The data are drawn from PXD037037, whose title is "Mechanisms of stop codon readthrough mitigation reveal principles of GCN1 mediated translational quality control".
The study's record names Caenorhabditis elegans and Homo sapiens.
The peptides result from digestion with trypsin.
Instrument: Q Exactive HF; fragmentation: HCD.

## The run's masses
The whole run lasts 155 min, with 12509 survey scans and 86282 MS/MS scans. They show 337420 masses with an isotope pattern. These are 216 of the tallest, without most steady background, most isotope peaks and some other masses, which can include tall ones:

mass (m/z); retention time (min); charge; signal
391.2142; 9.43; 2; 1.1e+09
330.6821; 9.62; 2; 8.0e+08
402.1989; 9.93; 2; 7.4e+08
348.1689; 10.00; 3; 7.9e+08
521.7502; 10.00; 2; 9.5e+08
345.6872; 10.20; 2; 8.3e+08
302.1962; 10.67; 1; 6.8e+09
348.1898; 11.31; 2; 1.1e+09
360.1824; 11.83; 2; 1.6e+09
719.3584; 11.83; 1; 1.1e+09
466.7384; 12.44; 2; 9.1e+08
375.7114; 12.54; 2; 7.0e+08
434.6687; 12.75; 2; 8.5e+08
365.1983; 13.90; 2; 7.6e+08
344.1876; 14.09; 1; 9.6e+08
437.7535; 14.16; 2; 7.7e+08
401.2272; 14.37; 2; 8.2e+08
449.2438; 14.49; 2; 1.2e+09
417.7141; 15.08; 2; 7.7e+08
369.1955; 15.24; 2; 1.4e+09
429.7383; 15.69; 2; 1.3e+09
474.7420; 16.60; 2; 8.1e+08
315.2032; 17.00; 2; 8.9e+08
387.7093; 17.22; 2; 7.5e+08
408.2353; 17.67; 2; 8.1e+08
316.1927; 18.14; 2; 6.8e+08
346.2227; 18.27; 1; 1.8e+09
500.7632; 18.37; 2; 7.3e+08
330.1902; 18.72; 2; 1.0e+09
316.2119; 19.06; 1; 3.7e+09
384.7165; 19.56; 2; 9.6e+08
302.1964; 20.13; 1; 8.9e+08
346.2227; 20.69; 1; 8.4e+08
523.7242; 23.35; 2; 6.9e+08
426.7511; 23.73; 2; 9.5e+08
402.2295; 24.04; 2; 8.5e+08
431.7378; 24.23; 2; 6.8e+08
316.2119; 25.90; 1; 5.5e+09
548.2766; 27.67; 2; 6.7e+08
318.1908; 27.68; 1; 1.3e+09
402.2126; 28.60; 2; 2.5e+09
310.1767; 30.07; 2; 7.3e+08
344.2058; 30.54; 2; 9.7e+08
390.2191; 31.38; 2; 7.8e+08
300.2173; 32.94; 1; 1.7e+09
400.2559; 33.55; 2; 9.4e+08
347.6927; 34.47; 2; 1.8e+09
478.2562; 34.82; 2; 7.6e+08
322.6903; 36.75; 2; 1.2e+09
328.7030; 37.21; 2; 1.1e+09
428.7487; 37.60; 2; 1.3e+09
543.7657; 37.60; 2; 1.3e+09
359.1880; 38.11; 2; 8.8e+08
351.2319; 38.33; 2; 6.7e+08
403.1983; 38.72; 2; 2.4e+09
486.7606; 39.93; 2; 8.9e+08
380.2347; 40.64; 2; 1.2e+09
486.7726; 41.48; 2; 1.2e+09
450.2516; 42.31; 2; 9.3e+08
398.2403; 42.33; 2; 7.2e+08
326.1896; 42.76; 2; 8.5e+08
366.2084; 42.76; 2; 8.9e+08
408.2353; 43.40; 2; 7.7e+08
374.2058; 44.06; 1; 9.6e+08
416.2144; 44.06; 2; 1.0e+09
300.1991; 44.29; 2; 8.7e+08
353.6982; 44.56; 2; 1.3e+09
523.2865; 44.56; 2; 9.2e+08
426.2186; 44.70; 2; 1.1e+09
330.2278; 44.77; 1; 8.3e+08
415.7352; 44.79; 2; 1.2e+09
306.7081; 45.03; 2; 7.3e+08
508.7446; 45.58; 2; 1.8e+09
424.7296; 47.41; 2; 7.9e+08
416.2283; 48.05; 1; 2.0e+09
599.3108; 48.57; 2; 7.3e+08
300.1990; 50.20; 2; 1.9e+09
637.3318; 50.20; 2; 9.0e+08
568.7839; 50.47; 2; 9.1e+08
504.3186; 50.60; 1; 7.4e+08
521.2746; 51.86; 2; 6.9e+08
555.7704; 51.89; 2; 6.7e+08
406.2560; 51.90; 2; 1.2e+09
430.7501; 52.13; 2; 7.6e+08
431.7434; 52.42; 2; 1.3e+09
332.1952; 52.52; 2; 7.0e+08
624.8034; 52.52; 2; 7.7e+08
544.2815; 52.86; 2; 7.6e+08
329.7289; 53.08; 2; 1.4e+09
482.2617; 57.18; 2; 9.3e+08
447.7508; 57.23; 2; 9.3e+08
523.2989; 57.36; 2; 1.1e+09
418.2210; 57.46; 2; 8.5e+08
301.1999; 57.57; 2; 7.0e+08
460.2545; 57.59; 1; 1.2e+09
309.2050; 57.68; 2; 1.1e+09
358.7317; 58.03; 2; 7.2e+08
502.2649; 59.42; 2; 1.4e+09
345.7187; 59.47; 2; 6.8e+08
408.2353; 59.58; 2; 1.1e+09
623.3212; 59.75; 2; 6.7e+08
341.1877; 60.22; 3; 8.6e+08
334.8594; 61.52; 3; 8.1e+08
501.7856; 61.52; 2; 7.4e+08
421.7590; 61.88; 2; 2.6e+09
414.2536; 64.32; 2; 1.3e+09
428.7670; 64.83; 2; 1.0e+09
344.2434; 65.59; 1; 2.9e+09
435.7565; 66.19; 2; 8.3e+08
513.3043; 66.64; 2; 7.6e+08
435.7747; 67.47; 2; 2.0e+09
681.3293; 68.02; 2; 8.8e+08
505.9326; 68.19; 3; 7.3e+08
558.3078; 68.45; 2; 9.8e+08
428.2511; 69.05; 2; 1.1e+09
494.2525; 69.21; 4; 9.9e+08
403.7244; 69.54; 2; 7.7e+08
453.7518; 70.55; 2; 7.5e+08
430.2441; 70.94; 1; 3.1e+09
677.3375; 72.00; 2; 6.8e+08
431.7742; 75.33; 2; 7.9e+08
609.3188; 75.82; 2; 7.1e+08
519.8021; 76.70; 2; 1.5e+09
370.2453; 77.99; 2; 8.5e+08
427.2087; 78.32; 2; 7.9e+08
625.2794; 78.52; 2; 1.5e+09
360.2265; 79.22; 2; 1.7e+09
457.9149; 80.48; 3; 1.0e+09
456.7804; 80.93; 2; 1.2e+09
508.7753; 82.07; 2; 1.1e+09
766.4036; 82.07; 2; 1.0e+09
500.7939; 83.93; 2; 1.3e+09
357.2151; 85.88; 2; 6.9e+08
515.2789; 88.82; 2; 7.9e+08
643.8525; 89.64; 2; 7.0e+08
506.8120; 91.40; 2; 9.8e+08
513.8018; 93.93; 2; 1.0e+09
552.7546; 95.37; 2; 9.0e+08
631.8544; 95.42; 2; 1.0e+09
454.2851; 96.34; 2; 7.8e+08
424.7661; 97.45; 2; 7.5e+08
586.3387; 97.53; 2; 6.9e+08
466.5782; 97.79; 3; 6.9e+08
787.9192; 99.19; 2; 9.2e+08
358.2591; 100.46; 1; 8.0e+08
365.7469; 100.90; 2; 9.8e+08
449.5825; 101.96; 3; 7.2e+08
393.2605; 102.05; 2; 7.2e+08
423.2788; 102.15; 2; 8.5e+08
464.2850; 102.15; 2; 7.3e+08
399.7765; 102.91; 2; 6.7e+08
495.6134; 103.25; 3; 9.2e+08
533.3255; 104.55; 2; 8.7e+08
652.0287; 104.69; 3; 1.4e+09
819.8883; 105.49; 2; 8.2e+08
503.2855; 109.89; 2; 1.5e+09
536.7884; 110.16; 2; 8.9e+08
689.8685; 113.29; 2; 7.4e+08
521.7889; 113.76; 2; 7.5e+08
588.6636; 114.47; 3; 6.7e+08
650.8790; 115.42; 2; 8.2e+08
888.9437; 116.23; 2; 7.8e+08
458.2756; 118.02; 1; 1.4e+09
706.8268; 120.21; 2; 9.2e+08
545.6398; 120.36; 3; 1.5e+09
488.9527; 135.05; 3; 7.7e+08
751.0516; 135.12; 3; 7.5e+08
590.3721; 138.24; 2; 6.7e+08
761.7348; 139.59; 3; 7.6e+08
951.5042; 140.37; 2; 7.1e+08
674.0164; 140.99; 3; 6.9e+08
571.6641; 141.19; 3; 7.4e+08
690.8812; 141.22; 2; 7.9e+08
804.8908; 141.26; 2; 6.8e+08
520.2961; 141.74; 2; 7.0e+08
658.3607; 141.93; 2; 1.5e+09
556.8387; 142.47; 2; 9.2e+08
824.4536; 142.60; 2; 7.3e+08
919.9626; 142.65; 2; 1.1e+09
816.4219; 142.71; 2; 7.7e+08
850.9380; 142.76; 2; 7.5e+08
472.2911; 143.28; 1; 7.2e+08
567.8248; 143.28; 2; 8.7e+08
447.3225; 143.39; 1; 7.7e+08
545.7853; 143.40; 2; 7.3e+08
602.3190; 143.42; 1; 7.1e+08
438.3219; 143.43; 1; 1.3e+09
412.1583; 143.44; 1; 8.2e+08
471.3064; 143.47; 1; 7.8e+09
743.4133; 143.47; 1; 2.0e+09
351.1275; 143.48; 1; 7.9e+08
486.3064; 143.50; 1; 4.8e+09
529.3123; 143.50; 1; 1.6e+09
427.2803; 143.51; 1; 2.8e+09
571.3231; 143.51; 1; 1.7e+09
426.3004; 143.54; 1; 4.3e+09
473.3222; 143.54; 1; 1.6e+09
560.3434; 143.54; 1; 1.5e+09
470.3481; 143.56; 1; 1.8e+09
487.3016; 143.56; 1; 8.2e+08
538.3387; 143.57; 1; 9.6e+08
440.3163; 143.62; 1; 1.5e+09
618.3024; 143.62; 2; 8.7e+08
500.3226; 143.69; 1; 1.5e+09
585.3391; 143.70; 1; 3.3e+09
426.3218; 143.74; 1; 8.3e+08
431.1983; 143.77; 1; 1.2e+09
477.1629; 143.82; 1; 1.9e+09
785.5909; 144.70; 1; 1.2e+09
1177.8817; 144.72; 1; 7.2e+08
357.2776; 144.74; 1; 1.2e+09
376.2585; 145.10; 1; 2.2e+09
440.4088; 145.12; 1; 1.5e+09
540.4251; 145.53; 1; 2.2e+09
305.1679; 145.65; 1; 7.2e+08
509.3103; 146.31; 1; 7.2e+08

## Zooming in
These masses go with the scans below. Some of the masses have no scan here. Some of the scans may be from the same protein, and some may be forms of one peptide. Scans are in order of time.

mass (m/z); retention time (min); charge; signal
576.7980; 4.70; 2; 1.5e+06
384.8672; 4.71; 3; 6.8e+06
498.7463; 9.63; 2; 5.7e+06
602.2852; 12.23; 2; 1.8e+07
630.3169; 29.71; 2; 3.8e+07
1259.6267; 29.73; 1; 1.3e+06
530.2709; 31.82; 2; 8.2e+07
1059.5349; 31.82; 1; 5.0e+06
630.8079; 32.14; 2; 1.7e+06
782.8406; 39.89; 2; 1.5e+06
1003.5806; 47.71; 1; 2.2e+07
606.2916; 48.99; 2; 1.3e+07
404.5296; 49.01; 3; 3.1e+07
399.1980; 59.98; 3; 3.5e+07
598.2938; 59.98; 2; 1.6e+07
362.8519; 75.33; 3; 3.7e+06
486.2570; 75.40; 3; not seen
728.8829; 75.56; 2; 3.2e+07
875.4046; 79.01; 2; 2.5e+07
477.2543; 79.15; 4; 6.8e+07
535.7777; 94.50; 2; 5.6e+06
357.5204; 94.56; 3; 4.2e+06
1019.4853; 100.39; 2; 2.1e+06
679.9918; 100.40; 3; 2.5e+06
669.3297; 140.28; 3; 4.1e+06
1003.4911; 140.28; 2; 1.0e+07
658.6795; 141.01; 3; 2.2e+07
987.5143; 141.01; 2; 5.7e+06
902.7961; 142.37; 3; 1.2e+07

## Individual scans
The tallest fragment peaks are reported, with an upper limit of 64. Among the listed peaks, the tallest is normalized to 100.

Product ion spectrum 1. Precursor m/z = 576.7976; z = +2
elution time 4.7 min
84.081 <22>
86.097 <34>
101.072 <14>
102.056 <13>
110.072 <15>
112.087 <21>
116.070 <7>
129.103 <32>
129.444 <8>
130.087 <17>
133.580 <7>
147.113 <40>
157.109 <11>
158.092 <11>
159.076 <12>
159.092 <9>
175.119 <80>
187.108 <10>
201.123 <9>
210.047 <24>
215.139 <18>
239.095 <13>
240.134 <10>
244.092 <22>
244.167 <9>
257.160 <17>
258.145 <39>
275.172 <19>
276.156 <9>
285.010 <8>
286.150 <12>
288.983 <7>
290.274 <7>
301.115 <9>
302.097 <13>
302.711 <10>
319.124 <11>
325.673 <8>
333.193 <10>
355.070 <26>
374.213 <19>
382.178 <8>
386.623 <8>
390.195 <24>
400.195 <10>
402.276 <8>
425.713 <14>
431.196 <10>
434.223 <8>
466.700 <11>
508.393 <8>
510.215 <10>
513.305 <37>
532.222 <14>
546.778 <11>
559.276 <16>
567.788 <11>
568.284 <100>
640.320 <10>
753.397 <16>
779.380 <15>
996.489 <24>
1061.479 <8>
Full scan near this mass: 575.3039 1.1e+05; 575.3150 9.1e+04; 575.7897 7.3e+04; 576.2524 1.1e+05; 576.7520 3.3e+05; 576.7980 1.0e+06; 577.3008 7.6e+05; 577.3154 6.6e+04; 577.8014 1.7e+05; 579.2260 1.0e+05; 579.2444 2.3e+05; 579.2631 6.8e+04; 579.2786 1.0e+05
Shortlist:
- RNEIHEAQR (0.99)
Source protein: Protein containing ALS2cr12 (ALS2CR12) signature (B0507.8, Q22882)
Assigned peaks: 175.119 (y(1)), 374.213 (y(3)), 640.320 (y(5)), 753.397 (y(6)), 996.489 (y(8)), 400.195 (b(3)), 325.673 (b(5)^2), 779.380 (b(6)), 390.195 (b(6)^2), 425.713 (b(7)^2), 157.109 (y(1)-18), 158.092 (y(1)-17), 286.150 (y(2)-17), 567.788 (prec-18^2), 568.284 (prec-17^2), 86.097 (L/I immonium), 101.072 (Q immonium), 102.056 (E immonium), 110.072 (H immonium), 112.087 (R-17 immonium)

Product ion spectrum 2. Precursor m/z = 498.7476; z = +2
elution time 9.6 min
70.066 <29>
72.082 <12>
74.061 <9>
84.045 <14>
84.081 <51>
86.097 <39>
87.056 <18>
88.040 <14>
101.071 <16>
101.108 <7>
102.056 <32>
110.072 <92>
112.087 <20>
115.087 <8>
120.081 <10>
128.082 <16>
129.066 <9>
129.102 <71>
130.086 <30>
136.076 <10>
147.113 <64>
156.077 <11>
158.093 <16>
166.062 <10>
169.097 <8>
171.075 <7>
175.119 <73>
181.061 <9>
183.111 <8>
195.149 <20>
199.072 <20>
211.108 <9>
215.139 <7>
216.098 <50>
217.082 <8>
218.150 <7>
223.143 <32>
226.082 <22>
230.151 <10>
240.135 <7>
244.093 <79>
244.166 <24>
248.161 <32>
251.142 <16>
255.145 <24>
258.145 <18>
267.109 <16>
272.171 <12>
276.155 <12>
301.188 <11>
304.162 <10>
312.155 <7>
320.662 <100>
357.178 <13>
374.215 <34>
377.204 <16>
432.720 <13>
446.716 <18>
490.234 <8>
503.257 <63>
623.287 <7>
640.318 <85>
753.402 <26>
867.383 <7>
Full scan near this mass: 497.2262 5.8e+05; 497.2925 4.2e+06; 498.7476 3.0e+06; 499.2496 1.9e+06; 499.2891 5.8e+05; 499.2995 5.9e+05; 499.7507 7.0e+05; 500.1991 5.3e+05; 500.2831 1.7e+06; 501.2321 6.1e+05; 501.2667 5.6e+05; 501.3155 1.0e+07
Compared with scan 1, the neutral mass is about 156.10 Da lighter. Shared peaks include that scan's y(1), y(3), y(5) and y(6). Shifted by that mass: scan 1's b(3) to 244.093 (b(2) here).
Shortlist:
- NEIHEAQR (0.99)
Source protein: Protein containing ALS2cr12 (ALS2CR12) signature (B0507.8, Q22882)
Assigned peaks: 175.119 (y(1)), 374.215 (y(3)), 503.257 (y(4)), 640.318 (y(5)), 320.662 (y(5)^2), 753.402 (y(6)), 377.204 (y(6)^2), 244.093 (b(2)), 357.178 (b(3)), 158.093 (y(1)-17), 432.720 (y(7)-18^2), 226.082 (b(2)-18), 87.056 (a(1)), 216.098 (a(2)), 490.234 (prec-17^2), 267.109 (HE internal), 84.045 (E-18 immonium), 86.097 (L/I immonium), 101.071 (Q immonium), 102.056 (E immonium), 110.072 (H immonium), 112.087 (R-17 immonium)

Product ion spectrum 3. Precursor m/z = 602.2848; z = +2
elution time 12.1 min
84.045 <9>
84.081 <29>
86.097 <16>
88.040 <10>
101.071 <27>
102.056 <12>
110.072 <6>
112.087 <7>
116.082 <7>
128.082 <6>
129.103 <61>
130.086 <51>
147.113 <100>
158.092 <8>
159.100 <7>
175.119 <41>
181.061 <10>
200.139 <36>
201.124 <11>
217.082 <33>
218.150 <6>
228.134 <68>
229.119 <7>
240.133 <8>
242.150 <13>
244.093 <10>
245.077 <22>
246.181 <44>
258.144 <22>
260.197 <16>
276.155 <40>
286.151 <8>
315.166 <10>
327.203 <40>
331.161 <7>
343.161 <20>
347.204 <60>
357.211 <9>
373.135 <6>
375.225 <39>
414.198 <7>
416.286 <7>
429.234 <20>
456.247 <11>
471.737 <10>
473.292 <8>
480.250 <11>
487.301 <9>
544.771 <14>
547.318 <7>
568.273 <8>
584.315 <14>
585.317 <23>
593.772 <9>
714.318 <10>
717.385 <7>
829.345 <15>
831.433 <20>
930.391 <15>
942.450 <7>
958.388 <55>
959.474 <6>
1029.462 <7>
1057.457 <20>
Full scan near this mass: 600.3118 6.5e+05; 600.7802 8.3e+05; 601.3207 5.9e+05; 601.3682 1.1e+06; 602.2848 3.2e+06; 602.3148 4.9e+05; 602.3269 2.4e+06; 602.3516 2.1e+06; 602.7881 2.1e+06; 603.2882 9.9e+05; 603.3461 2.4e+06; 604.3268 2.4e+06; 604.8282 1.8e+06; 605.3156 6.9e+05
Shortlist:
- DEQNARDEVK (0.99)
Source protein: Protein containing ALS2cr12 (ALS2CR12) signature (B0507.8, Q22882)
Assigned peaks: 147.113 (y(1)), 246.181 (y(2)), 375.225 (y(3)), 717.385 (y(6)), 831.433 (y(7)), 480.250 (y(8)^2), 544.771 (y(9)^2), 245.077 (b(2)), 373.135 (b(3)), 714.318 (b(6)), 829.345 (b(7)), 958.388 (b(8)), 1057.457 (b(9)), 129.103 (y(1)-18), 130.086 (y(1)-17), 357.211 (y(3)-18), 315.166 (y(5)-17^2), 471.737 (y(8)-17^2), 88.040 (a(1)), 217.082 (a(2)), 930.391 (a(8)), 1029.462 (a(9)), 593.772 (prec-17^2), 201.124 (EV-28 internal), 229.119 (EV internal), 84.045 (E-18 immonium), 84.081 (K-17 immonium), 101.071 (Q immonium), 102.056 (E immonium), 112.087 (R-17 immonium)

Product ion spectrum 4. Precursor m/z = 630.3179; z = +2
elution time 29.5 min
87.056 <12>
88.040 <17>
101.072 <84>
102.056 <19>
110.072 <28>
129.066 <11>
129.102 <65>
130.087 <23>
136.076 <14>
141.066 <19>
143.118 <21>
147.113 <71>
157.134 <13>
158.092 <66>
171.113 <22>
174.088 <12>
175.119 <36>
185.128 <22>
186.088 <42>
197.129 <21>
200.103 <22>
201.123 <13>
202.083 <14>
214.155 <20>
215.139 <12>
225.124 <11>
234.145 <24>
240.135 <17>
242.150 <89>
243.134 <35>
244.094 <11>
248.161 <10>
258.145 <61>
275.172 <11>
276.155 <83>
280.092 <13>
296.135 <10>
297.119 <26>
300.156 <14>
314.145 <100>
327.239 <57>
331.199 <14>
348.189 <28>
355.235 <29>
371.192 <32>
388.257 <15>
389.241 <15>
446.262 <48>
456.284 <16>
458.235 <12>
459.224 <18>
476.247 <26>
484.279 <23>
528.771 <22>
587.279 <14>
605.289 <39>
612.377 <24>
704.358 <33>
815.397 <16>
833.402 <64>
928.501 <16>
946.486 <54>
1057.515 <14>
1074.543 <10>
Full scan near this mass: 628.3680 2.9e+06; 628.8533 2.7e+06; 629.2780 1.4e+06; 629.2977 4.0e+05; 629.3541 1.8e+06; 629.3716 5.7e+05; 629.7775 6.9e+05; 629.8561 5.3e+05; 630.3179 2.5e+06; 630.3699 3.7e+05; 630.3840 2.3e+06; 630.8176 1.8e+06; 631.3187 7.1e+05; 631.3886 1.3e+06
Shortlist:
- NAQIEVEQNSK (0.99)
Source protein: Protein containing ALS2cr12 (ALS2CR12) signature (B0507.8, Q22882)
Assigned peaks: 147.113 (y(1)), 234.145 (y(2)), 348.189 (y(3)), 476.247 (y(4)), 605.289 (y(5)), 704.358 (y(6)), 833.402 (y(7)), 946.486 (y(8)), 1074.543 (y(9)), 186.088 (b(2)), 314.145 (b(3)), 129.102 (y(1)-18), 130.087 (y(1)-17), 458.235 (y(4)-18), 459.224 (y(4)-17), 587.279 (y(5)-18), 815.397 (y(7)-18), 1057.515 (y(9)-17), 528.771 (y(9)-18^2), 296.135 (b(3)-18), 297.119 (b(3)-17), 87.056 (a(1)), 158.092 (a(2)), 371.192 (QIE internal), 101.072 (Q immonium), 102.056 (E immonium)

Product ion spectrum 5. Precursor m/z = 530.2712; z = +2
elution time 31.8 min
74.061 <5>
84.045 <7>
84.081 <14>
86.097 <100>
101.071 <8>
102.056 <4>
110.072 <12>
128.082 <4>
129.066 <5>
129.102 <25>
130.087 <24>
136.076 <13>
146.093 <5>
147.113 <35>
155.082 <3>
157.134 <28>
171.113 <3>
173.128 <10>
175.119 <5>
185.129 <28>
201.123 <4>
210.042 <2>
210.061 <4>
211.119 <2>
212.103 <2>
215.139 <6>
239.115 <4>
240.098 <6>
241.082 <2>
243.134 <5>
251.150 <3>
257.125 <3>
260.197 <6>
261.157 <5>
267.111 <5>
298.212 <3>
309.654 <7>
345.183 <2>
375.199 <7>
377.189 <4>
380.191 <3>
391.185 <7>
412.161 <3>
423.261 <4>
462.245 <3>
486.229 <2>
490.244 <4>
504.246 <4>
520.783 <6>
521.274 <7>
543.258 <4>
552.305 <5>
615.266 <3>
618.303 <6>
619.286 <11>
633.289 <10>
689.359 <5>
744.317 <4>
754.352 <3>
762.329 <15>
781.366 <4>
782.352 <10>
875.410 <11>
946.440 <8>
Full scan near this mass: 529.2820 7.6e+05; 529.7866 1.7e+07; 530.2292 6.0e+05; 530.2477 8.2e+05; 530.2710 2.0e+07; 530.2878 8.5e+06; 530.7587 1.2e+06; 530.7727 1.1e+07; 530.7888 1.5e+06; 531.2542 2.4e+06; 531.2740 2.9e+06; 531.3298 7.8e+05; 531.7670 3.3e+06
Shortlist:
- IAIEEENNK (0.99)
Source protein: Protein containing ALS2cr12 (ALS2CR12) signature (B0507.8, Q22882)
Assigned peaks: 147.113 (y(1)), 261.157 (y(2)), 375.199 (y(3)), 504.246 (y(4)), 633.289 (y(5)), 762.329 (y(6)), 875.410 (y(7)), 946.440 (y(8)), 185.129 (b(2)), 298.212 (b(3)), 129.102 (y(1)-18), 130.087 (y(1)-17), 486.229 (y(4)-18), 615.266 (y(5)-18), 744.317 (y(6)-18), 781.366 (b(7)-18), 782.352 (b(7)-17), 157.134 (a(2)), 215.139 (IE-28 internal), 243.134 (IE internal), 84.045 (E-18 immonium), 84.081 (K-17 immonium), 86.097 (L/I immonium), 102.056 (E immonium)

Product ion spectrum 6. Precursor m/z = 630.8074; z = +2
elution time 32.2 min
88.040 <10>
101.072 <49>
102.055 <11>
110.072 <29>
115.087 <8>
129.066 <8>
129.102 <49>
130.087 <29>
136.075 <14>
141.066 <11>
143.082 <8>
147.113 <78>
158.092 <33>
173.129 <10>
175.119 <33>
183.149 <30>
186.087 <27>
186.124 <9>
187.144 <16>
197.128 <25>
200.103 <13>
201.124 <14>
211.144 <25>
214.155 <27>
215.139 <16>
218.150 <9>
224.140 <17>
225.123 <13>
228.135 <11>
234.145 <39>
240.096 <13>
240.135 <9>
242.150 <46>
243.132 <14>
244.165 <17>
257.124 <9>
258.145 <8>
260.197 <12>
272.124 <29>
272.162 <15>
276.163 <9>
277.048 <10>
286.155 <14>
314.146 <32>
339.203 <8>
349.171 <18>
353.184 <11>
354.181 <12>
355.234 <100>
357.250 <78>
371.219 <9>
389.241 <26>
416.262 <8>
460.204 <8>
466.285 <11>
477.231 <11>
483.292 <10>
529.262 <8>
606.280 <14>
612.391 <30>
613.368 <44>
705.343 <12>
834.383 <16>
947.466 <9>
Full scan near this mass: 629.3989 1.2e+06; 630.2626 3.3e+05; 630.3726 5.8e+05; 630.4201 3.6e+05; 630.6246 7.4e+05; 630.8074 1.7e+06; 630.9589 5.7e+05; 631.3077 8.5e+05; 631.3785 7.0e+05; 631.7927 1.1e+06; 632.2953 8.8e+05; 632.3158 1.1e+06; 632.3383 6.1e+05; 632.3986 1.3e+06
Compared with scan 4, the neutral mass is about 0.98 Da heavier. The peaks in common include scan 4's b(2), b(3), y(1) and y(2). Moved by the same mass: that scan's y(3) to 349.171, y(4) to 477.231, y(6) to 705.343, y(7) to 834.383, y(8) to 947.466.
Shortlist:
- NAQIEVEQN[Deamidated]SK (0.99)
Source protein: Protein containing ALS2cr12 (ALS2CR12) signature (B0507.8, Q22882)
Assigned peaks: 147.113 (y(1)), 234.145 (y(2)), 349.171 (y(3)), 477.231 (y(4)), 705.343 (y(6)), 834.383 (y(7)), 947.466 (y(8)), 186.087 (b(2)), 314.146 (b(3)), 129.102 (y(1)-18), 130.087 (y(1)-17), 460.204 (y(4)-17), 529.262 (y(9)-18^2), 158.092 (a(2)), 101.072 (Q immonium), 102.055 (E immonium)

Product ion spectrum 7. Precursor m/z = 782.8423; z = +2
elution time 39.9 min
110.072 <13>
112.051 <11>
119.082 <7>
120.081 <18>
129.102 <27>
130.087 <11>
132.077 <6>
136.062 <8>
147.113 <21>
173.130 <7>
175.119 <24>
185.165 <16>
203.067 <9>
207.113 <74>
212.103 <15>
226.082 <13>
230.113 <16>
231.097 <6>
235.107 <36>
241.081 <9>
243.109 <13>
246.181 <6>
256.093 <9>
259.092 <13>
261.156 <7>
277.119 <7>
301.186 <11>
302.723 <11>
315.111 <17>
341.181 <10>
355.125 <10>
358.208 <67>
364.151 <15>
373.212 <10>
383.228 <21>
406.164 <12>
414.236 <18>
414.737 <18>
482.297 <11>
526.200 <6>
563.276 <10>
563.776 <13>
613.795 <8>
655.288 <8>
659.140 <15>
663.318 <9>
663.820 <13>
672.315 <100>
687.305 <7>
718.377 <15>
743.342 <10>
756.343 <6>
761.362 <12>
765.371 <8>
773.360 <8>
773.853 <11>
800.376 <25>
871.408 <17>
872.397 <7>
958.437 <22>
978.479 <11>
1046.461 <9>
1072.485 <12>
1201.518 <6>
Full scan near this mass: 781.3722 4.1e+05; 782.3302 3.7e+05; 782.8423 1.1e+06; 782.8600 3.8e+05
Shortlist:
- SFEENSAGAPGC[Carbamidomethyl]PNK (0.99)
Source protein: WW domain-containing protein (pqbp-1.1, O16786)
Assigned peaks: 147.113 (y(1)), 261.156 (y(2)), 358.208 (y(3)), 672.315 (y(6)), 743.342 (y(7)), 800.376 (y(8)), 871.408 (y(9)), 958.437 (y(10)), 1072.485 (y(11)), 1201.518 (y(12)), 235.107 (b(2)), 364.151 (b(3)), 129.102 (y(1)-18), 130.087 (y(1)-17), 341.181 (y(3)-17), 655.288 (y(6)-17), 207.113 (a(2)), 212.103 (PN internal), 231.097 (EE-28 internal), 241.081 (EE-18 internal), 259.092 (EE internal), 277.119 (FE internal), 315.111 (PGC[Carbamidomethyl] internal), 120.081 (F immonium)

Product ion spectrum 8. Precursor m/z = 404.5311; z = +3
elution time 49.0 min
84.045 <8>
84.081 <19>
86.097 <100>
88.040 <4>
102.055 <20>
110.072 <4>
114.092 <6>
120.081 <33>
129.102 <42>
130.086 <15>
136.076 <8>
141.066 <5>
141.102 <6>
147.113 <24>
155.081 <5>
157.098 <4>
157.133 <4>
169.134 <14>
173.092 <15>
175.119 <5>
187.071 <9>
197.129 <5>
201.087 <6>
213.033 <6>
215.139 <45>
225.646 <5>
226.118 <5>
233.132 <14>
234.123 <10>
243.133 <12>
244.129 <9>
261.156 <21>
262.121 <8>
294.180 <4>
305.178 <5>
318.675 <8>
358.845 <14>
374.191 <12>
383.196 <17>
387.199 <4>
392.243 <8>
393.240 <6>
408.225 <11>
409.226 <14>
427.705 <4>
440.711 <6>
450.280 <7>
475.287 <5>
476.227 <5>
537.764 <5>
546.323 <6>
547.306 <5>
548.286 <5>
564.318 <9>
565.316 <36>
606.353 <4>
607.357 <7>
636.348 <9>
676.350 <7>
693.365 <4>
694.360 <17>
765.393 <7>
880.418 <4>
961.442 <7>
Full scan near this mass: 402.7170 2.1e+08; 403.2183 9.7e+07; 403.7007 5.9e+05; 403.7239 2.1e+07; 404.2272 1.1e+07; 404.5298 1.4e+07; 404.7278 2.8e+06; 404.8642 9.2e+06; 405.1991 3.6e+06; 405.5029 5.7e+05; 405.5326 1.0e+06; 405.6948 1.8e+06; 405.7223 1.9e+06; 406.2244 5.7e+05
Shortlist:
- M[Oxidation]LADEADRFK (0.99)
Source protein: Protein containing ALS2cr12 (ALS2CR12) signature (B0507.8, Q22882)
Assigned peaks: 147.113 (y(1)), 294.180 (y(2)), 450.280 (y(3)), 225.646 (y(3)^2), 565.316 (y(4)), 636.348 (y(5)), 318.675 (y(5)^2), 765.393 (y(6)), 383.196 (y(6)^2), 880.418 (y(7)), 440.711 (y(7)^2), 476.227 (y(8)^2), 129.102 (y(1)-18), 130.086 (y(1)-17), 547.306 (y(4)-18), 548.286 (y(4)-17), 374.191 (y(6)-18^2), 197.129 (b(2)-64), 233.132 (a(2)), 173.092 (EA-28 internal), 187.071 (AD internal), 201.087 (EA internal), 84.045 (E-18 immonium), 84.081 (K-17 immonium), 86.097 (L/I immonium), 88.040 (D immonium), 102.055 (E immonium), 120.081 (F immonium)

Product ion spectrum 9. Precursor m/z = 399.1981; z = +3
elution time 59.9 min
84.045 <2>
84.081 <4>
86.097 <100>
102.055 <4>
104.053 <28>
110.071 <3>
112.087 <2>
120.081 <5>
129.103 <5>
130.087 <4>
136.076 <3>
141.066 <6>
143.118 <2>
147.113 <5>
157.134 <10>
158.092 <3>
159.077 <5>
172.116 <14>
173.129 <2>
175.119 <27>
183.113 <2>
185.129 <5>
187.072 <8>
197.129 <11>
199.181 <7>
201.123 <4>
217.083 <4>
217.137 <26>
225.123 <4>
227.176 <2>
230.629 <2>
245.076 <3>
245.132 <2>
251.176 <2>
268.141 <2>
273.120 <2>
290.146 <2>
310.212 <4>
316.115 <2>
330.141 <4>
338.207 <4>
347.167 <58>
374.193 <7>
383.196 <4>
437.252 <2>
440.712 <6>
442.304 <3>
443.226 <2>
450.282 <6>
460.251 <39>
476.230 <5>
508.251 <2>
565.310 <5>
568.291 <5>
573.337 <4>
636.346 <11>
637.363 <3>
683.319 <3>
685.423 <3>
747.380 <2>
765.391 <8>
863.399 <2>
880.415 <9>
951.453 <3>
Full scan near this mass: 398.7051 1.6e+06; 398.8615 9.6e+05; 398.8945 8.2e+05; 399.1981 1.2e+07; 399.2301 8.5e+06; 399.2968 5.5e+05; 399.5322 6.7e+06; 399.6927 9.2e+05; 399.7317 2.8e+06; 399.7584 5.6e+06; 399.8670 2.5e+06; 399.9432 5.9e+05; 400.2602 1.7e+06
Compared with scan 8, the neutral mass is about 16.00 Da lighter. Shared peaks include scan 8's y(3), y(4), y(5), y(6), y(6)^2, y(7), y(7)^2 and y(8)^2.
Shortlist:
- MLADEADRFK (0.99)
Source protein: Protein containing ALS2cr12 (ALS2CR12) signature (B0507.8, Q22882)
Assigned peaks: 147.113 (y(1)), 450.282 (y(3)), 565.310 (y(4)), 636.346 (y(5)), 765.391 (y(6)), 383.196 (y(6)^2), 880.415 (y(7)), 440.712 (y(7)^2), 951.453 (y(8)), 476.230 (y(8)^2), 245.132 (b(2)), 129.103 (y(1)-18), 130.087 (y(1)-17), 747.380 (y(6)-18), 374.193 (y(6)-18^2), 217.137 (a(2)), 157.134 (LA-28 internal), 159.077 (AD-28 internal), 185.129 (LA internal), 187.072 (AD internal), 217.083 (DE-28 internal), 245.076 (DE internal), 316.115 (ADE internal), 84.045 (E-18 immonium), 84.081 (K-17 immonium), 86.097 (L/I immonium), 102.055 (E immonium), 104.053 (M immonium), 112.087 (R-17 immonium), 120.081 (F immonium)

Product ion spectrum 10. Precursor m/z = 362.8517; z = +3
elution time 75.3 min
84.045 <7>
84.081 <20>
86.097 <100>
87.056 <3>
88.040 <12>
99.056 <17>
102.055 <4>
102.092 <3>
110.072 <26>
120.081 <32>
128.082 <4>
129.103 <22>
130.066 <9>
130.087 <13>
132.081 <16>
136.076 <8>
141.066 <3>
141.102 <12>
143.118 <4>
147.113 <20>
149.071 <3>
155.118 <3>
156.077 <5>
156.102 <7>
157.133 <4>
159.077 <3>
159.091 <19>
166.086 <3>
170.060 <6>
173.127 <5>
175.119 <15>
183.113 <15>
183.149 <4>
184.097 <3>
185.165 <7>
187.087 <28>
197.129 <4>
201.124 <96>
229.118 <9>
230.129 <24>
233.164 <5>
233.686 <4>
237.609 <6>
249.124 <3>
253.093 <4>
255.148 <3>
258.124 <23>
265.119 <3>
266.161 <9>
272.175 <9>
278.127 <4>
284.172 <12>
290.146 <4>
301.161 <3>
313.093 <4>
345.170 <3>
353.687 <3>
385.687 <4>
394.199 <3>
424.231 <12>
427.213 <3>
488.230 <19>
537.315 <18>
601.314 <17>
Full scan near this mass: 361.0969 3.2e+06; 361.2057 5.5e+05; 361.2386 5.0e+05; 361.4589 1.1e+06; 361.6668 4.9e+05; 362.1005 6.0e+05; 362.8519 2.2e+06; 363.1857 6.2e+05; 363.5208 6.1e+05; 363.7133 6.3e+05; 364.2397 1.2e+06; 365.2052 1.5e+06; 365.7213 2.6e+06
Shortlist:
- DLAWIGM[Oxidation]HK (0.99)
Source protein: C-type lectin domain-containing protein (clec-50, Q9XUL7)
Assigned peaks: 147.113 (y(1)), 284.172 (y(2)), 488.230 (y(4)), 601.314 (y(5)), 301.161 (y(5)^2), 394.199 (y(6)^2), 229.118 (b(2)), 129.103 (y(1)-18), 130.087 (y(1)-17), 266.161 (y(2)-18), 424.231 (y(4)-64), 537.315 (y(5)-64), 385.687 (y(6)-17^2), 88.040 (a(1)), 201.124 (a(2)), 230.129 (AW-28 internal), 258.124 (AW internal), 84.081 (K-17 immonium), 86.097 (L/I immonium), 110.072 (H immonium), 159.091 (W immonium)

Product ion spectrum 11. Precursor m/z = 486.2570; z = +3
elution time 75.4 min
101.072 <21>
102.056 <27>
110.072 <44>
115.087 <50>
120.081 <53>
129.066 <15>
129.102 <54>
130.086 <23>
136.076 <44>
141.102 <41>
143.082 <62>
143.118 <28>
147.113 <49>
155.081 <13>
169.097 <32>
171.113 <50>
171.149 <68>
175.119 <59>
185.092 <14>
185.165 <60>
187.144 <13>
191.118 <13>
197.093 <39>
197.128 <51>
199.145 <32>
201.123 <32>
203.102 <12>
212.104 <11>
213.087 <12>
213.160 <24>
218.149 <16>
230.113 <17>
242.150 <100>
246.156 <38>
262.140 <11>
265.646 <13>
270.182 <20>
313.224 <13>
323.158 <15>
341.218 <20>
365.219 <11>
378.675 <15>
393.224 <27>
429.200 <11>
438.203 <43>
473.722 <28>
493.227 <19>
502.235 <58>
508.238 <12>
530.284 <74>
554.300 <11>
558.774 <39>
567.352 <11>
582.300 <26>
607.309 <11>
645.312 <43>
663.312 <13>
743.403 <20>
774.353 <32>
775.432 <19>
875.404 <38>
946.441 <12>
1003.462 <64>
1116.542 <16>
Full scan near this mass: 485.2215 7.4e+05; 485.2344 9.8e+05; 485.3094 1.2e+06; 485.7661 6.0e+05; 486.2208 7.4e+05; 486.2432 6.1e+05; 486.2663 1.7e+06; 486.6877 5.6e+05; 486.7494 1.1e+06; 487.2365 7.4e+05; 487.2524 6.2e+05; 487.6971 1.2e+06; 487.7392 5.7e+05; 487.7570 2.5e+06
Shortlist:
- AAVVLGATEDHFAR (0.99)
Source protein: Protein containing ALS2cr12 (ALS2CR12) signature (B0507.8, Q22882)
Assigned peaks: 175.119 (y(1)), 246.156 (y(2)), 393.224 (y(3)), 530.284 (y(4)), 265.646 (y(4)^2), 645.312 (y(5)), 323.158 (y(5)^2), 774.353 (y(6)), 875.404 (y(7)), 438.203 (y(7)^2), 946.441 (y(8)), 473.722 (y(8)^2), 1003.462 (y(9)), 502.235 (y(9)^2), 1116.542 (y(10)), 558.774 (y(10)^2), 143.082 (b(2)), 242.150 (b(3)), 341.218 (b(4)), 378.675 (y(6)-18^2), 429.200 (y(7)-18^2), 493.227 (y(9)-18^2), 115.087 (a(2)), 313.224 (a(4)), 101.072 (GA-28 internal), 129.066 (GA internal), 143.118 (AV-28 internal), 171.113 (AV internal), 171.149 (VV-28 internal), 185.165 (VL-28 internal), 199.145 (VV internal), 212.104 (GAT-18 internal), 213.160 (VL internal), 230.113 (GAT internal), 270.182 (AVV internal), 102.056 (E immonium), 110.072 (H immonium), 120.081 (F immonium)

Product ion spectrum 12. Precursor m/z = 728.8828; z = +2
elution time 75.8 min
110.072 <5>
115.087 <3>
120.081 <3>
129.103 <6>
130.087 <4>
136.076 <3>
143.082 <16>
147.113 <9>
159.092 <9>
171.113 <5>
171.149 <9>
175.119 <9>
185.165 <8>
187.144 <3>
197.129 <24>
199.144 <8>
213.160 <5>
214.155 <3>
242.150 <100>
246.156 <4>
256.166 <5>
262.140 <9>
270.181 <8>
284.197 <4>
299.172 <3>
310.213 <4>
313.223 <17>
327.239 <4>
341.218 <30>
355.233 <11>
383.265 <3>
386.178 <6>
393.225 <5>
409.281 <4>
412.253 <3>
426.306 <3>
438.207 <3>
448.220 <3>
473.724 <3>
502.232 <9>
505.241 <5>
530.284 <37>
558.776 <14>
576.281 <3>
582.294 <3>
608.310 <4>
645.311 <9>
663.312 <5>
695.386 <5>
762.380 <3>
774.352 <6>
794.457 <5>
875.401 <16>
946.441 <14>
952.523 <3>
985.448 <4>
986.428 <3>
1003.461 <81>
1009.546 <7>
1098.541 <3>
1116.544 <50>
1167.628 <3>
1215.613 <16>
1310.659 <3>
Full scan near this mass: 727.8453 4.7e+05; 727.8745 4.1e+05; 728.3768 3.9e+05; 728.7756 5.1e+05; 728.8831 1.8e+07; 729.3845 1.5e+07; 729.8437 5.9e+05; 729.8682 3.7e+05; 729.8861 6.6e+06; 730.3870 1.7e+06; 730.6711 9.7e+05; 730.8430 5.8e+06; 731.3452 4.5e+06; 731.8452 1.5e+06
Same neutral mass as scan 11, in a different charge state and at about the same time. Shared peaks include scan 11's y(7), y(7)^2, y(8), y(8)^2, y(9), y(9)^2, y(10) and y(10)^2.
Shortlist:
- AAVVLGATEDHFAR (0.99)
Source protein: Protein containing ALS2cr12 (ALS2CR12) signature (B0507.8, Q22882)
Assigned peaks: 175.119 (y(1)), 246.156 (y(2)), 393.225 (y(3)), 530.284 (y(4)), 645.311 (y(5)), 774.352 (y(6)), 875.401 (y(7)), 438.207 (y(7)^2), 946.441 (y(8)), 473.724 (y(8)^2), 1003.461 (y(9)), 502.232 (y(9)^2), 1116.544 (y(10)), 558.776 (y(10)^2), 1215.613 (y(11)), 608.310 (y(11)^2), 143.082 (b(2)), 242.150 (b(3)), 341.218 (b(4)), 985.448 (y(9)-18), 986.428 (y(9)-17), 1098.541 (y(10)-18), 115.087 (a(2)), 214.155 (a(3)), 313.223 (a(4)), 171.113 (AV internal), 171.149 (VV-28 internal), 185.165 (VL-28 internal), 199.144 (VV internal), 213.160 (VL internal), 270.181 (AVV internal), 383.265 (AVVL internal), 110.072 (H immonium), 120.081 (F immonium)

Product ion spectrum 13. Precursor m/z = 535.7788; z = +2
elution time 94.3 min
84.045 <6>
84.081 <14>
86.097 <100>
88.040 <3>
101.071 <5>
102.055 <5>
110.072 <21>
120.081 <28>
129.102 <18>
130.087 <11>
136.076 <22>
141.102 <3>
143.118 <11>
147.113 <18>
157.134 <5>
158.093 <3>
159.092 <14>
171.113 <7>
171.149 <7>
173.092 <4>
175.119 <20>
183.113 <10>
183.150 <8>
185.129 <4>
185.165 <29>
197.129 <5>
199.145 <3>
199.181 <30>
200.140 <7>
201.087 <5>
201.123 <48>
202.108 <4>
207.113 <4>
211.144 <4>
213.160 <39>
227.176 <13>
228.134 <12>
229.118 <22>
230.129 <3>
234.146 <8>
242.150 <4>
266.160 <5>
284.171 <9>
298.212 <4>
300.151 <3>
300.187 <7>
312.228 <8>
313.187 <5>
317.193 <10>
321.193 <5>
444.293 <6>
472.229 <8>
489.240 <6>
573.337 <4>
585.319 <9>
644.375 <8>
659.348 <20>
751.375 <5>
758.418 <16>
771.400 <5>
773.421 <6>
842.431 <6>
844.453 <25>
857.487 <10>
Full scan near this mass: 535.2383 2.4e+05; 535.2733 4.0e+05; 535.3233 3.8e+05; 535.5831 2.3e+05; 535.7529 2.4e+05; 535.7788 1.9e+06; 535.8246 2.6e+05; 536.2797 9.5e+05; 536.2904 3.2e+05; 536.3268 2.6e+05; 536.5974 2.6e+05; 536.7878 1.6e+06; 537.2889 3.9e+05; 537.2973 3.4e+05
Against scan 10, this peptide measures about 15.99 Da lighter. Shared peaks include that scan's b(2), y(1) and y(2). Moved by the same mass: scan 10's y(4) to 472.229, y(5) to 585.319.
Shortlist:
- DLAWIGMHK (0.99)
Source protein: C-type lectin domain-containing protein (clec-50, Q9XUL7)
Assigned peaks: 147.113 (y(1)), 284.171 (y(2)), 472.229 (y(4)), 585.319 (y(5)), 771.400 (y(6)), 842.431 (y(7)), 229.118 (b(2)), 300.151 (b(3)), 129.102 (y(1)-18), 130.087 (y(1)-17), 266.160 (y(2)-18), 88.040 (a(1)), 201.123 (a(2)), 84.081 (K-17 immonium), 86.097 (L/I immonium), 110.072 (H immonium), 159.092 (W immonium)

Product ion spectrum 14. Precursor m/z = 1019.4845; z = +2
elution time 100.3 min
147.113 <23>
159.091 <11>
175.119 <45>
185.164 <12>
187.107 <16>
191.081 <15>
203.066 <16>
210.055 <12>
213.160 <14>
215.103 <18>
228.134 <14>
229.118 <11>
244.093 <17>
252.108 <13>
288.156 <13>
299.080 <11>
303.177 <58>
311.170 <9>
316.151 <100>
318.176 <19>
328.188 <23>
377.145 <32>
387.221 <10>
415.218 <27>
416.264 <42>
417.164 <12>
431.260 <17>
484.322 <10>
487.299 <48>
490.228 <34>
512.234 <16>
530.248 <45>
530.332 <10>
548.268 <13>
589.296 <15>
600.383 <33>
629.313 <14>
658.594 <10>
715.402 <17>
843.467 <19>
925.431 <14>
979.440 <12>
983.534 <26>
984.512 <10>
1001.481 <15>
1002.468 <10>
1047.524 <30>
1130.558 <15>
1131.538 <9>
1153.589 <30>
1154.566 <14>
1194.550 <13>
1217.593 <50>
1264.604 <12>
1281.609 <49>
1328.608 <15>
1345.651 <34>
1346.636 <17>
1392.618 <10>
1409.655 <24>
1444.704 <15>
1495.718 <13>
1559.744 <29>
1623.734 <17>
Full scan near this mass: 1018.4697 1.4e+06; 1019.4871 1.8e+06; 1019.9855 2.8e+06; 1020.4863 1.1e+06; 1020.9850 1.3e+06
Shortlist:
- SDLVDVQSM[Oxidation]GM[Oxidation]QDLAIQR (0.99)
Source protein: Protein containing ALS2cr12 (ALS2CR12) signature (B0507.8, Q22882)
Assigned peaks: 175.119 (y(1)), 303.177 (y(2)), 416.264 (y(3)), 487.299 (y(4)), 600.383 (y(5)), 715.402 (y(6)), 843.467 (y(7)), 1047.524 (y(9)), 1194.550 (y(10)), 1281.609 (y(11)), 1409.655 (y(12)), 1623.734 (y(14)), 203.066 (b(2)), 316.151 (b(3)), 415.218 (b(4)), 530.248 (b(5)), 629.313 (b(6)), 1130.558 (y(10)-64), 1217.593 (y(11)-64), 1345.651 (y(12)-64), 1392.618 (y(12)-17), 1559.744 (y(14)-64), 512.234 (b(5)-18), 288.156 (a(3)), 387.221 (a(4)), 185.164 (LV-28 internal), 187.107 (VD-28 internal), 213.160 (LV internal), 215.103 (VD internal), 228.134 (VQ internal), 229.118 (DL internal), 244.093 (QD internal), 328.188 (DLV internal)

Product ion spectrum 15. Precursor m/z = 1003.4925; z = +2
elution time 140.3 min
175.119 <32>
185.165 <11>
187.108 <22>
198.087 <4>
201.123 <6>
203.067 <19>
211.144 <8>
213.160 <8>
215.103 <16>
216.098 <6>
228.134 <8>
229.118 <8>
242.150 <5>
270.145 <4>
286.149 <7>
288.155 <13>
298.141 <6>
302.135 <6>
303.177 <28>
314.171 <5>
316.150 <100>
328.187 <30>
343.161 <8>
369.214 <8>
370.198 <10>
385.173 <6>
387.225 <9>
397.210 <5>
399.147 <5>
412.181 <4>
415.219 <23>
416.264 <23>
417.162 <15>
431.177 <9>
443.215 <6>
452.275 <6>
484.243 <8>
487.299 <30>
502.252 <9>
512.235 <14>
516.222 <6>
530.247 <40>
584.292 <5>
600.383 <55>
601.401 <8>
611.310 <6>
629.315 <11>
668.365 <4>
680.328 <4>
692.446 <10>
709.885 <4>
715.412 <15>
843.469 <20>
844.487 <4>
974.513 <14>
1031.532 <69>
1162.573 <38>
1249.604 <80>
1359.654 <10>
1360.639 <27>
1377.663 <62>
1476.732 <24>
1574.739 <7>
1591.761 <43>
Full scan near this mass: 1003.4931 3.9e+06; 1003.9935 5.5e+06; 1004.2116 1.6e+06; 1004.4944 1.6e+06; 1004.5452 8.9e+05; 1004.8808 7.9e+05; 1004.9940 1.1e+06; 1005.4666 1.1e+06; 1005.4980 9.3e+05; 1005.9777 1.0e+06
Compared with scan 14, the neutral mass is about 31.98 Da lighter. Recurring here: that scan's b(6), y(1), y(2), y(3), y(4), y(5), y(6) and y(7). Shifted by that mass: that scan's y(10) to 1162.573, y(11) to 1249.604, y(12) to 1377.663, y(14) to 1591.761.
Shortlist:
- SDLVDVQSMGMQDLAIQR (0.99)
Source protein: Protein containing ALS2cr12 (ALS2CR12) signature (B0507.8, Q22882)
Assigned peaks: 175.119 (y(1)), 303.177 (y(2)), 416.264 (y(3)), 487.299 (y(4)), 600.383 (y(5)), 715.412 (y(6)), 843.469 (y(7)), 974.513 (y(8)), 1031.532 (y(9)), 1162.573 (y(10)), 1249.604 (y(11)), 1377.663 (y(12)), 1476.732 (y(13)), 1591.761 (y(14)), 203.067 (b(2)), 316.150 (b(3)), 415.219 (b(4)), 530.247 (b(5)), 629.315 (b(6)), 286.149 (y(2)-17), 1359.654 (y(12)-18), 1360.639 (y(12)-17), 680.328 (y(12)-18^2), 1574.739 (y(14)-17), 298.141 (b(3)-18), 397.210 (b(4)-18), 512.235 (b(5)-18), 611.310 (b(6)-18), 288.155 (a(3)), 387.225 (a(4)), 502.252 (a(5)), 185.165 (LV-28 internal), 187.108 (VD-28 internal), 198.087 (QS-18 internal), 201.123 (DL-28 internal), 213.160 (LV internal), 215.103 (VD internal), 216.098 (QS internal), 228.134 (VQ internal), 229.118 (DL internal), 242.150 (IQ internal), 314.171 (VDV internal), 328.187 (DLV internal), 343.161 (DVQ internal), 443.215 (DLVD internal)

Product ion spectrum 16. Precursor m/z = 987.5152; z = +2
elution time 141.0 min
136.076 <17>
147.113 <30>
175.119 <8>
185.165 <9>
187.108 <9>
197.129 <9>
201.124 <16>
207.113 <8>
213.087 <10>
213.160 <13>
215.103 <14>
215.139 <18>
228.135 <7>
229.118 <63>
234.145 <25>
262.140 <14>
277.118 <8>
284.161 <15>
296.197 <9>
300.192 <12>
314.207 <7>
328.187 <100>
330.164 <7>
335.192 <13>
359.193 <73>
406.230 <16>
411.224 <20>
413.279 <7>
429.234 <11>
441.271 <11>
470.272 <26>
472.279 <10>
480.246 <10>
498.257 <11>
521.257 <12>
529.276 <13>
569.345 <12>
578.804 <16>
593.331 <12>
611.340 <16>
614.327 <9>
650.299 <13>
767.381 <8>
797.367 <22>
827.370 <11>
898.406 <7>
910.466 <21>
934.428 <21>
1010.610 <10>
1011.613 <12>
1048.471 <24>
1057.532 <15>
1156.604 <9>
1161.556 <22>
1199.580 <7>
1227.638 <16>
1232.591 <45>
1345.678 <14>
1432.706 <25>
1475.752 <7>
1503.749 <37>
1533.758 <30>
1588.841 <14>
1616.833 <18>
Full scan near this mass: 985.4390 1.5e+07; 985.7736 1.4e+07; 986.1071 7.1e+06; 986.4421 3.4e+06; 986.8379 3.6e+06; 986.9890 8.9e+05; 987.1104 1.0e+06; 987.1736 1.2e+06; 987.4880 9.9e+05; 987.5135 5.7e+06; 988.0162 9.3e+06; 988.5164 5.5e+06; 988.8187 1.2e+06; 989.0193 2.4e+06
Shortlist:
- IDVLTSIALNHFEDATSK (0.99)
Source protein: Protein containing ALS2cr12 (ALS2CR12) signature (B0507.8, Q22882)
Assigned peaks: 147.113 (y(1)), 234.145 (y(2)), 335.192 (y(3)), 406.230 (y(4)), 521.257 (y(5)), 650.299 (y(6)), 797.367 (y(7)), 934.428 (y(8)), 1048.471 (y(9)), 1161.556 (y(10)), 1232.591 (y(11)), 1345.678 (y(12)), 1432.706 (y(13)), 1533.758 (y(14)), 767.381 (y(14)^2), 229.118 (b(2)), 328.187 (b(3)), 441.271 (b(4)), 611.340 (b(6)-18), 201.124 (a(2)), 300.192 (a(3)), 413.279 (a(4)), 185.165 (VL-28 internal), 187.108 (DV-28 internal), 197.129 (LT-18 internal), 213.160 (VL internal), 215.103 (DV internal), 215.139 (LT internal), 228.135 (LN internal), 277.118 (FE internal), 296.197 (VLT-18 internal), 314.207 (VLT internal), 429.234 (DVLT internal)

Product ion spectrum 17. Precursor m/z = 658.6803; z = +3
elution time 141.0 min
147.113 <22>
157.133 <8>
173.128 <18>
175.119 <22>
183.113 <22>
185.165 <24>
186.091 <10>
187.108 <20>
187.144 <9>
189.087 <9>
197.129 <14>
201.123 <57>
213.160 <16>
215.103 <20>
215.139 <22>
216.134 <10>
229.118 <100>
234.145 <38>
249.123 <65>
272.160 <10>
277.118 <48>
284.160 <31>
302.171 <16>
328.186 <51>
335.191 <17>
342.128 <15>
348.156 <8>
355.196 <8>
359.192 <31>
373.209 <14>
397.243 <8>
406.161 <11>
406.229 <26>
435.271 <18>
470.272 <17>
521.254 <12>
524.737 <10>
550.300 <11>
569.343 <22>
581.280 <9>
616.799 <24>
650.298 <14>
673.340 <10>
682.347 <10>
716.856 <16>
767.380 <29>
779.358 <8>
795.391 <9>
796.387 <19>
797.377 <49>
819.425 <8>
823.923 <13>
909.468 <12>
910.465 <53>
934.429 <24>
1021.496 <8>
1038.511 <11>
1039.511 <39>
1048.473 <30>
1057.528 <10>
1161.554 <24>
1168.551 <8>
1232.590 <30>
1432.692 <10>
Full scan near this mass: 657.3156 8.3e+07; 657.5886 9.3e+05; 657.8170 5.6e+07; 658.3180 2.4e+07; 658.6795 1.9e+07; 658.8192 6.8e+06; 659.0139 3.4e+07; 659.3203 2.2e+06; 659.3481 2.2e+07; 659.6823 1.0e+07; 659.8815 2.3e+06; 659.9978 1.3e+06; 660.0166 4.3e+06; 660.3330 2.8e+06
Same neutral mass as scan 16, at another charge and at about the same time. Shared peaks include scan 16's y(5), y(6), y(8), y(9), y(10), y(11), y(13) and y(14)^2.
Shortlist:
- IDVLTSIALNHFEDATSK (0.99)
Source protein: Protein containing ALS2cr12 (ALS2CR12) signature (B0507.8, Q22882)
Assigned peaks: 147.113 (y(1)), 234.145 (y(2)), 335.191 (y(3)), 406.229 (y(4)), 521.254 (y(5)), 650.298 (y(6)), 934.429 (y(8)), 1048.473 (y(9)), 524.737 (y(9)^2), 1161.554 (y(10)), 581.280 (y(10)^2), 1232.590 (y(11)), 616.799 (y(11)^2), 673.340 (y(12)^2), 1432.692 (y(13)), 716.856 (y(13)^2), 767.380 (y(14)^2), 823.923 (y(15)^2), 229.118 (b(2)), 328.186 (b(3)), 216.134 (y(2)-18), 779.358 (y(7)-18), 201.123 (a(2)), 185.165 (VL-28 internal), 187.108 (DV-28 internal), 187.144 (LT-28 internal), 189.087 (TS internal), 197.129 (LT-18 internal), 213.160 (VL internal), 215.103 (DV internal), 215.139 (LT internal), 249.123 (FE-28 internal), 272.160 (SIA internal), 277.118 (FE internal), 284.160 (LTS-18 internal), 302.171 (LTS internal), 373.209 (TSIA internal)

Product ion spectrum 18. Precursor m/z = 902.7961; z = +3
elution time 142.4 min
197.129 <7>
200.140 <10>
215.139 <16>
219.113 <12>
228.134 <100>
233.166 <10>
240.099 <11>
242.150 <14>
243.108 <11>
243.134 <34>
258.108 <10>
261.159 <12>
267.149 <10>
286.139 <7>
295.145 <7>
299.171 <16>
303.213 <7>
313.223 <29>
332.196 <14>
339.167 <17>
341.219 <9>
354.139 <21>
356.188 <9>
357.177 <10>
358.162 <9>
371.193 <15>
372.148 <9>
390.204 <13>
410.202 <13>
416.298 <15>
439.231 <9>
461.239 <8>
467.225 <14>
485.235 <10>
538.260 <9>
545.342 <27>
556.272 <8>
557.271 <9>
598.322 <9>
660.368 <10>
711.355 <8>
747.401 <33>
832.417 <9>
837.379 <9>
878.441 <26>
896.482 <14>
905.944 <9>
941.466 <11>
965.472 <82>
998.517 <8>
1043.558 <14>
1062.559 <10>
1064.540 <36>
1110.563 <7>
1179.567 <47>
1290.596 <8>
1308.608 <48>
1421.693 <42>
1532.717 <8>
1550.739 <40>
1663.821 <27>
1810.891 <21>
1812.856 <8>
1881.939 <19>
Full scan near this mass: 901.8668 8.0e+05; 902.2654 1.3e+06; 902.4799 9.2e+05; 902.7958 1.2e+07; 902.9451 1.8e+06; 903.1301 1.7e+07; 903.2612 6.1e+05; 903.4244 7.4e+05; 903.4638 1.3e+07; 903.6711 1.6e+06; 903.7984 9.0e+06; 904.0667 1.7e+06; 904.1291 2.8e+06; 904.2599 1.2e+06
Shortlist:
- VGAIEQNLAFLELEDVSMSDELRK (0.99)
Source protein: Protein containing ALS2cr12 (ALS2CR12) signature (B0507.8, Q22882)
Assigned peaks: 303.213 (y(2)), 416.298 (y(3)), 545.342 (y(4)), 660.368 (y(5)), 747.401 (y(6)), 878.441 (y(7)), 965.472 (y(8)), 1064.540 (y(9)), 1179.567 (y(10)), 1308.608 (y(11)), 1421.693 (y(12)), 711.355 (y(12)^2), 1550.739 (y(13)), 1663.821 (y(14)), 832.417 (y(14)^2), 1810.891 (y(15)), 905.944 (y(15)^2), 1881.939 (y(16)), 941.466 (y(16)^2), 228.134 (b(3)), 341.219 (b(4)), 598.322 (b(6)), 896.482 (b(9)), 1043.558 (b(10)), 1290.596 (y(11)-18), 1532.717 (y(13)-18), 200.140 (a(3)), 313.223 (a(4)), 215.139 (IE-28 internal), 219.113 (AF internal), 233.166 (FL-28 internal), 240.099 (EQ-18 internal), 242.150 (GAI internal), 243.108 (QN internal), 243.134 (IE internal), 258.108 (EQ internal), 261.159 (FL internal), 299.171 (NLA internal), 332.196 (LAF internal), 358.162 (LED internal), 371.193 (IEQ internal), 390.204 (FLE internal), 461.239 (AFLE internal), 485.235 (IEQN internal)

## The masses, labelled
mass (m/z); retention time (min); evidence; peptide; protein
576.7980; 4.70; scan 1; RNEIHEAQR; Protein containing ALS2cr12 (ALS2CR12) signature (Q22882)
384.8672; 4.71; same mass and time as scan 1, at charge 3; RNEIHEAQR; Protein containing ALS2cr12 (ALS2CR12) signature (Q22882)
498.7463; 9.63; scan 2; NEIHEAQR; Protein containing ALS2cr12 (ALS2CR12) signature (Q22882)
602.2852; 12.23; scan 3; DEQNARDEVK; Protein containing ALS2cr12 (ALS2CR12) signature (Q22882)
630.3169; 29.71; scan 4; NAQIEVEQNSK; Protein containing ALS2cr12 (ALS2CR12) signature (Q22882)
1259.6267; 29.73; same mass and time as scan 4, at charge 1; NAQIEVEQNSK; Protein containing ALS2cr12 (ALS2CR12) signature (Q22882)
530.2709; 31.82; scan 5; IAIEEENNK; Protein containing ALS2cr12 (ALS2CR12) signature (Q22882)
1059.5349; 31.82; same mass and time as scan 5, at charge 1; IAIEEENNK; Protein containing ALS2cr12 (ALS2CR12) signature (Q22882)
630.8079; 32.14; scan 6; NAQIEVEQN[Deamidated]SK; Protein containing ALS2cr12 (ALS2CR12) signature (Q22882)
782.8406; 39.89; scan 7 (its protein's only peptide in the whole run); SFEENSAGAPGC[Carbamidomethyl]PNK; pqbp-1.1 (rests on one peptide)
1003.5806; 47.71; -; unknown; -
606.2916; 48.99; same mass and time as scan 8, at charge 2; M[Oxidation]LADEADRFK; Protein containing ALS2cr12 (ALS2CR12) signature (Q22882)
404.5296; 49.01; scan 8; M[Oxidation]LADEADRFK; Protein containing ALS2cr12 (ALS2CR12) signature (Q22882)
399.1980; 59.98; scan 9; MLADEADRFK; Protein containing ALS2cr12 (ALS2CR12) signature (Q22882)
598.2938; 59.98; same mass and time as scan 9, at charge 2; MLADEADRFK; Protein containing ALS2cr12 (ALS2CR12) signature (Q22882)
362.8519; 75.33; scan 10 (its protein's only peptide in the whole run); DLAWIGM[Oxidation]HK; clec-50 (rests on one peptide)
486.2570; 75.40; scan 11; AAVVLGATEDHFAR; Protein containing ALS2cr12 (ALS2CR12) signature (Q22882)
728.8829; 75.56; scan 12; AAVVLGATEDHFAR; Protein containing ALS2cr12 (ALS2CR12) signature (Q22882)
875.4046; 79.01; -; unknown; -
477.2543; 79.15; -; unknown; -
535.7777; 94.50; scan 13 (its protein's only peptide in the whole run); DLAWIGMHK; clec-50 (rests on one peptide)
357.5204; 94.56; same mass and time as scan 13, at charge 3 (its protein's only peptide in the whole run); DLAWIGMHK; clec-50 (rests on one peptide)
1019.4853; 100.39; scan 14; SDLVDVQSM[Oxidation]GM[Oxidation]QDLAIQR; Protein containing ALS2cr12 (ALS2CR12) signature (Q22882)
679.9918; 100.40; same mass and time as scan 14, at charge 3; SDLVDVQSM[Oxidation]GM[Oxidation]QDLAIQR; Protein containing ALS2cr12 (ALS2CR12) signature (Q22882)
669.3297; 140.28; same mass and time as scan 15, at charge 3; SDLVDVQSMGMQDLAIQR; Protein containing ALS2cr12 (ALS2CR12) signature (Q22882)
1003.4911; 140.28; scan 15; SDLVDVQSMGMQDLAIQR; Protein containing ALS2cr12 (ALS2CR12) signature (Q22882)
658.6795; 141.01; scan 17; IDVLTSIALNHFEDATSK; Protein containing ALS2cr12 (ALS2CR12) signature (Q22882)
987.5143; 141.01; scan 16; IDVLTSIALNHFEDATSK; Protein containing ALS2cr12 (ALS2CR12) signature (Q22882)
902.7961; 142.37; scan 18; VGAIEQNLAFLELEDVSMSDELRK; Protein containing ALS2cr12 (ALS2CR12) signature (Q22882)

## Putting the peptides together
- Scans 1, 2, 3, 4, 5, 6, 8, 9, 11, 12, 14, 15, 16, 17 and 18: 10 peptides of Protein containing ALS2cr12 (ALS2CR12) signature (B0507.8, Q22882). These scans cover residues 7-16, 49-58, 82-92, 94-111, 167-175, 198-215, 248-261, 288-311 and 334-342 of its 396 residues.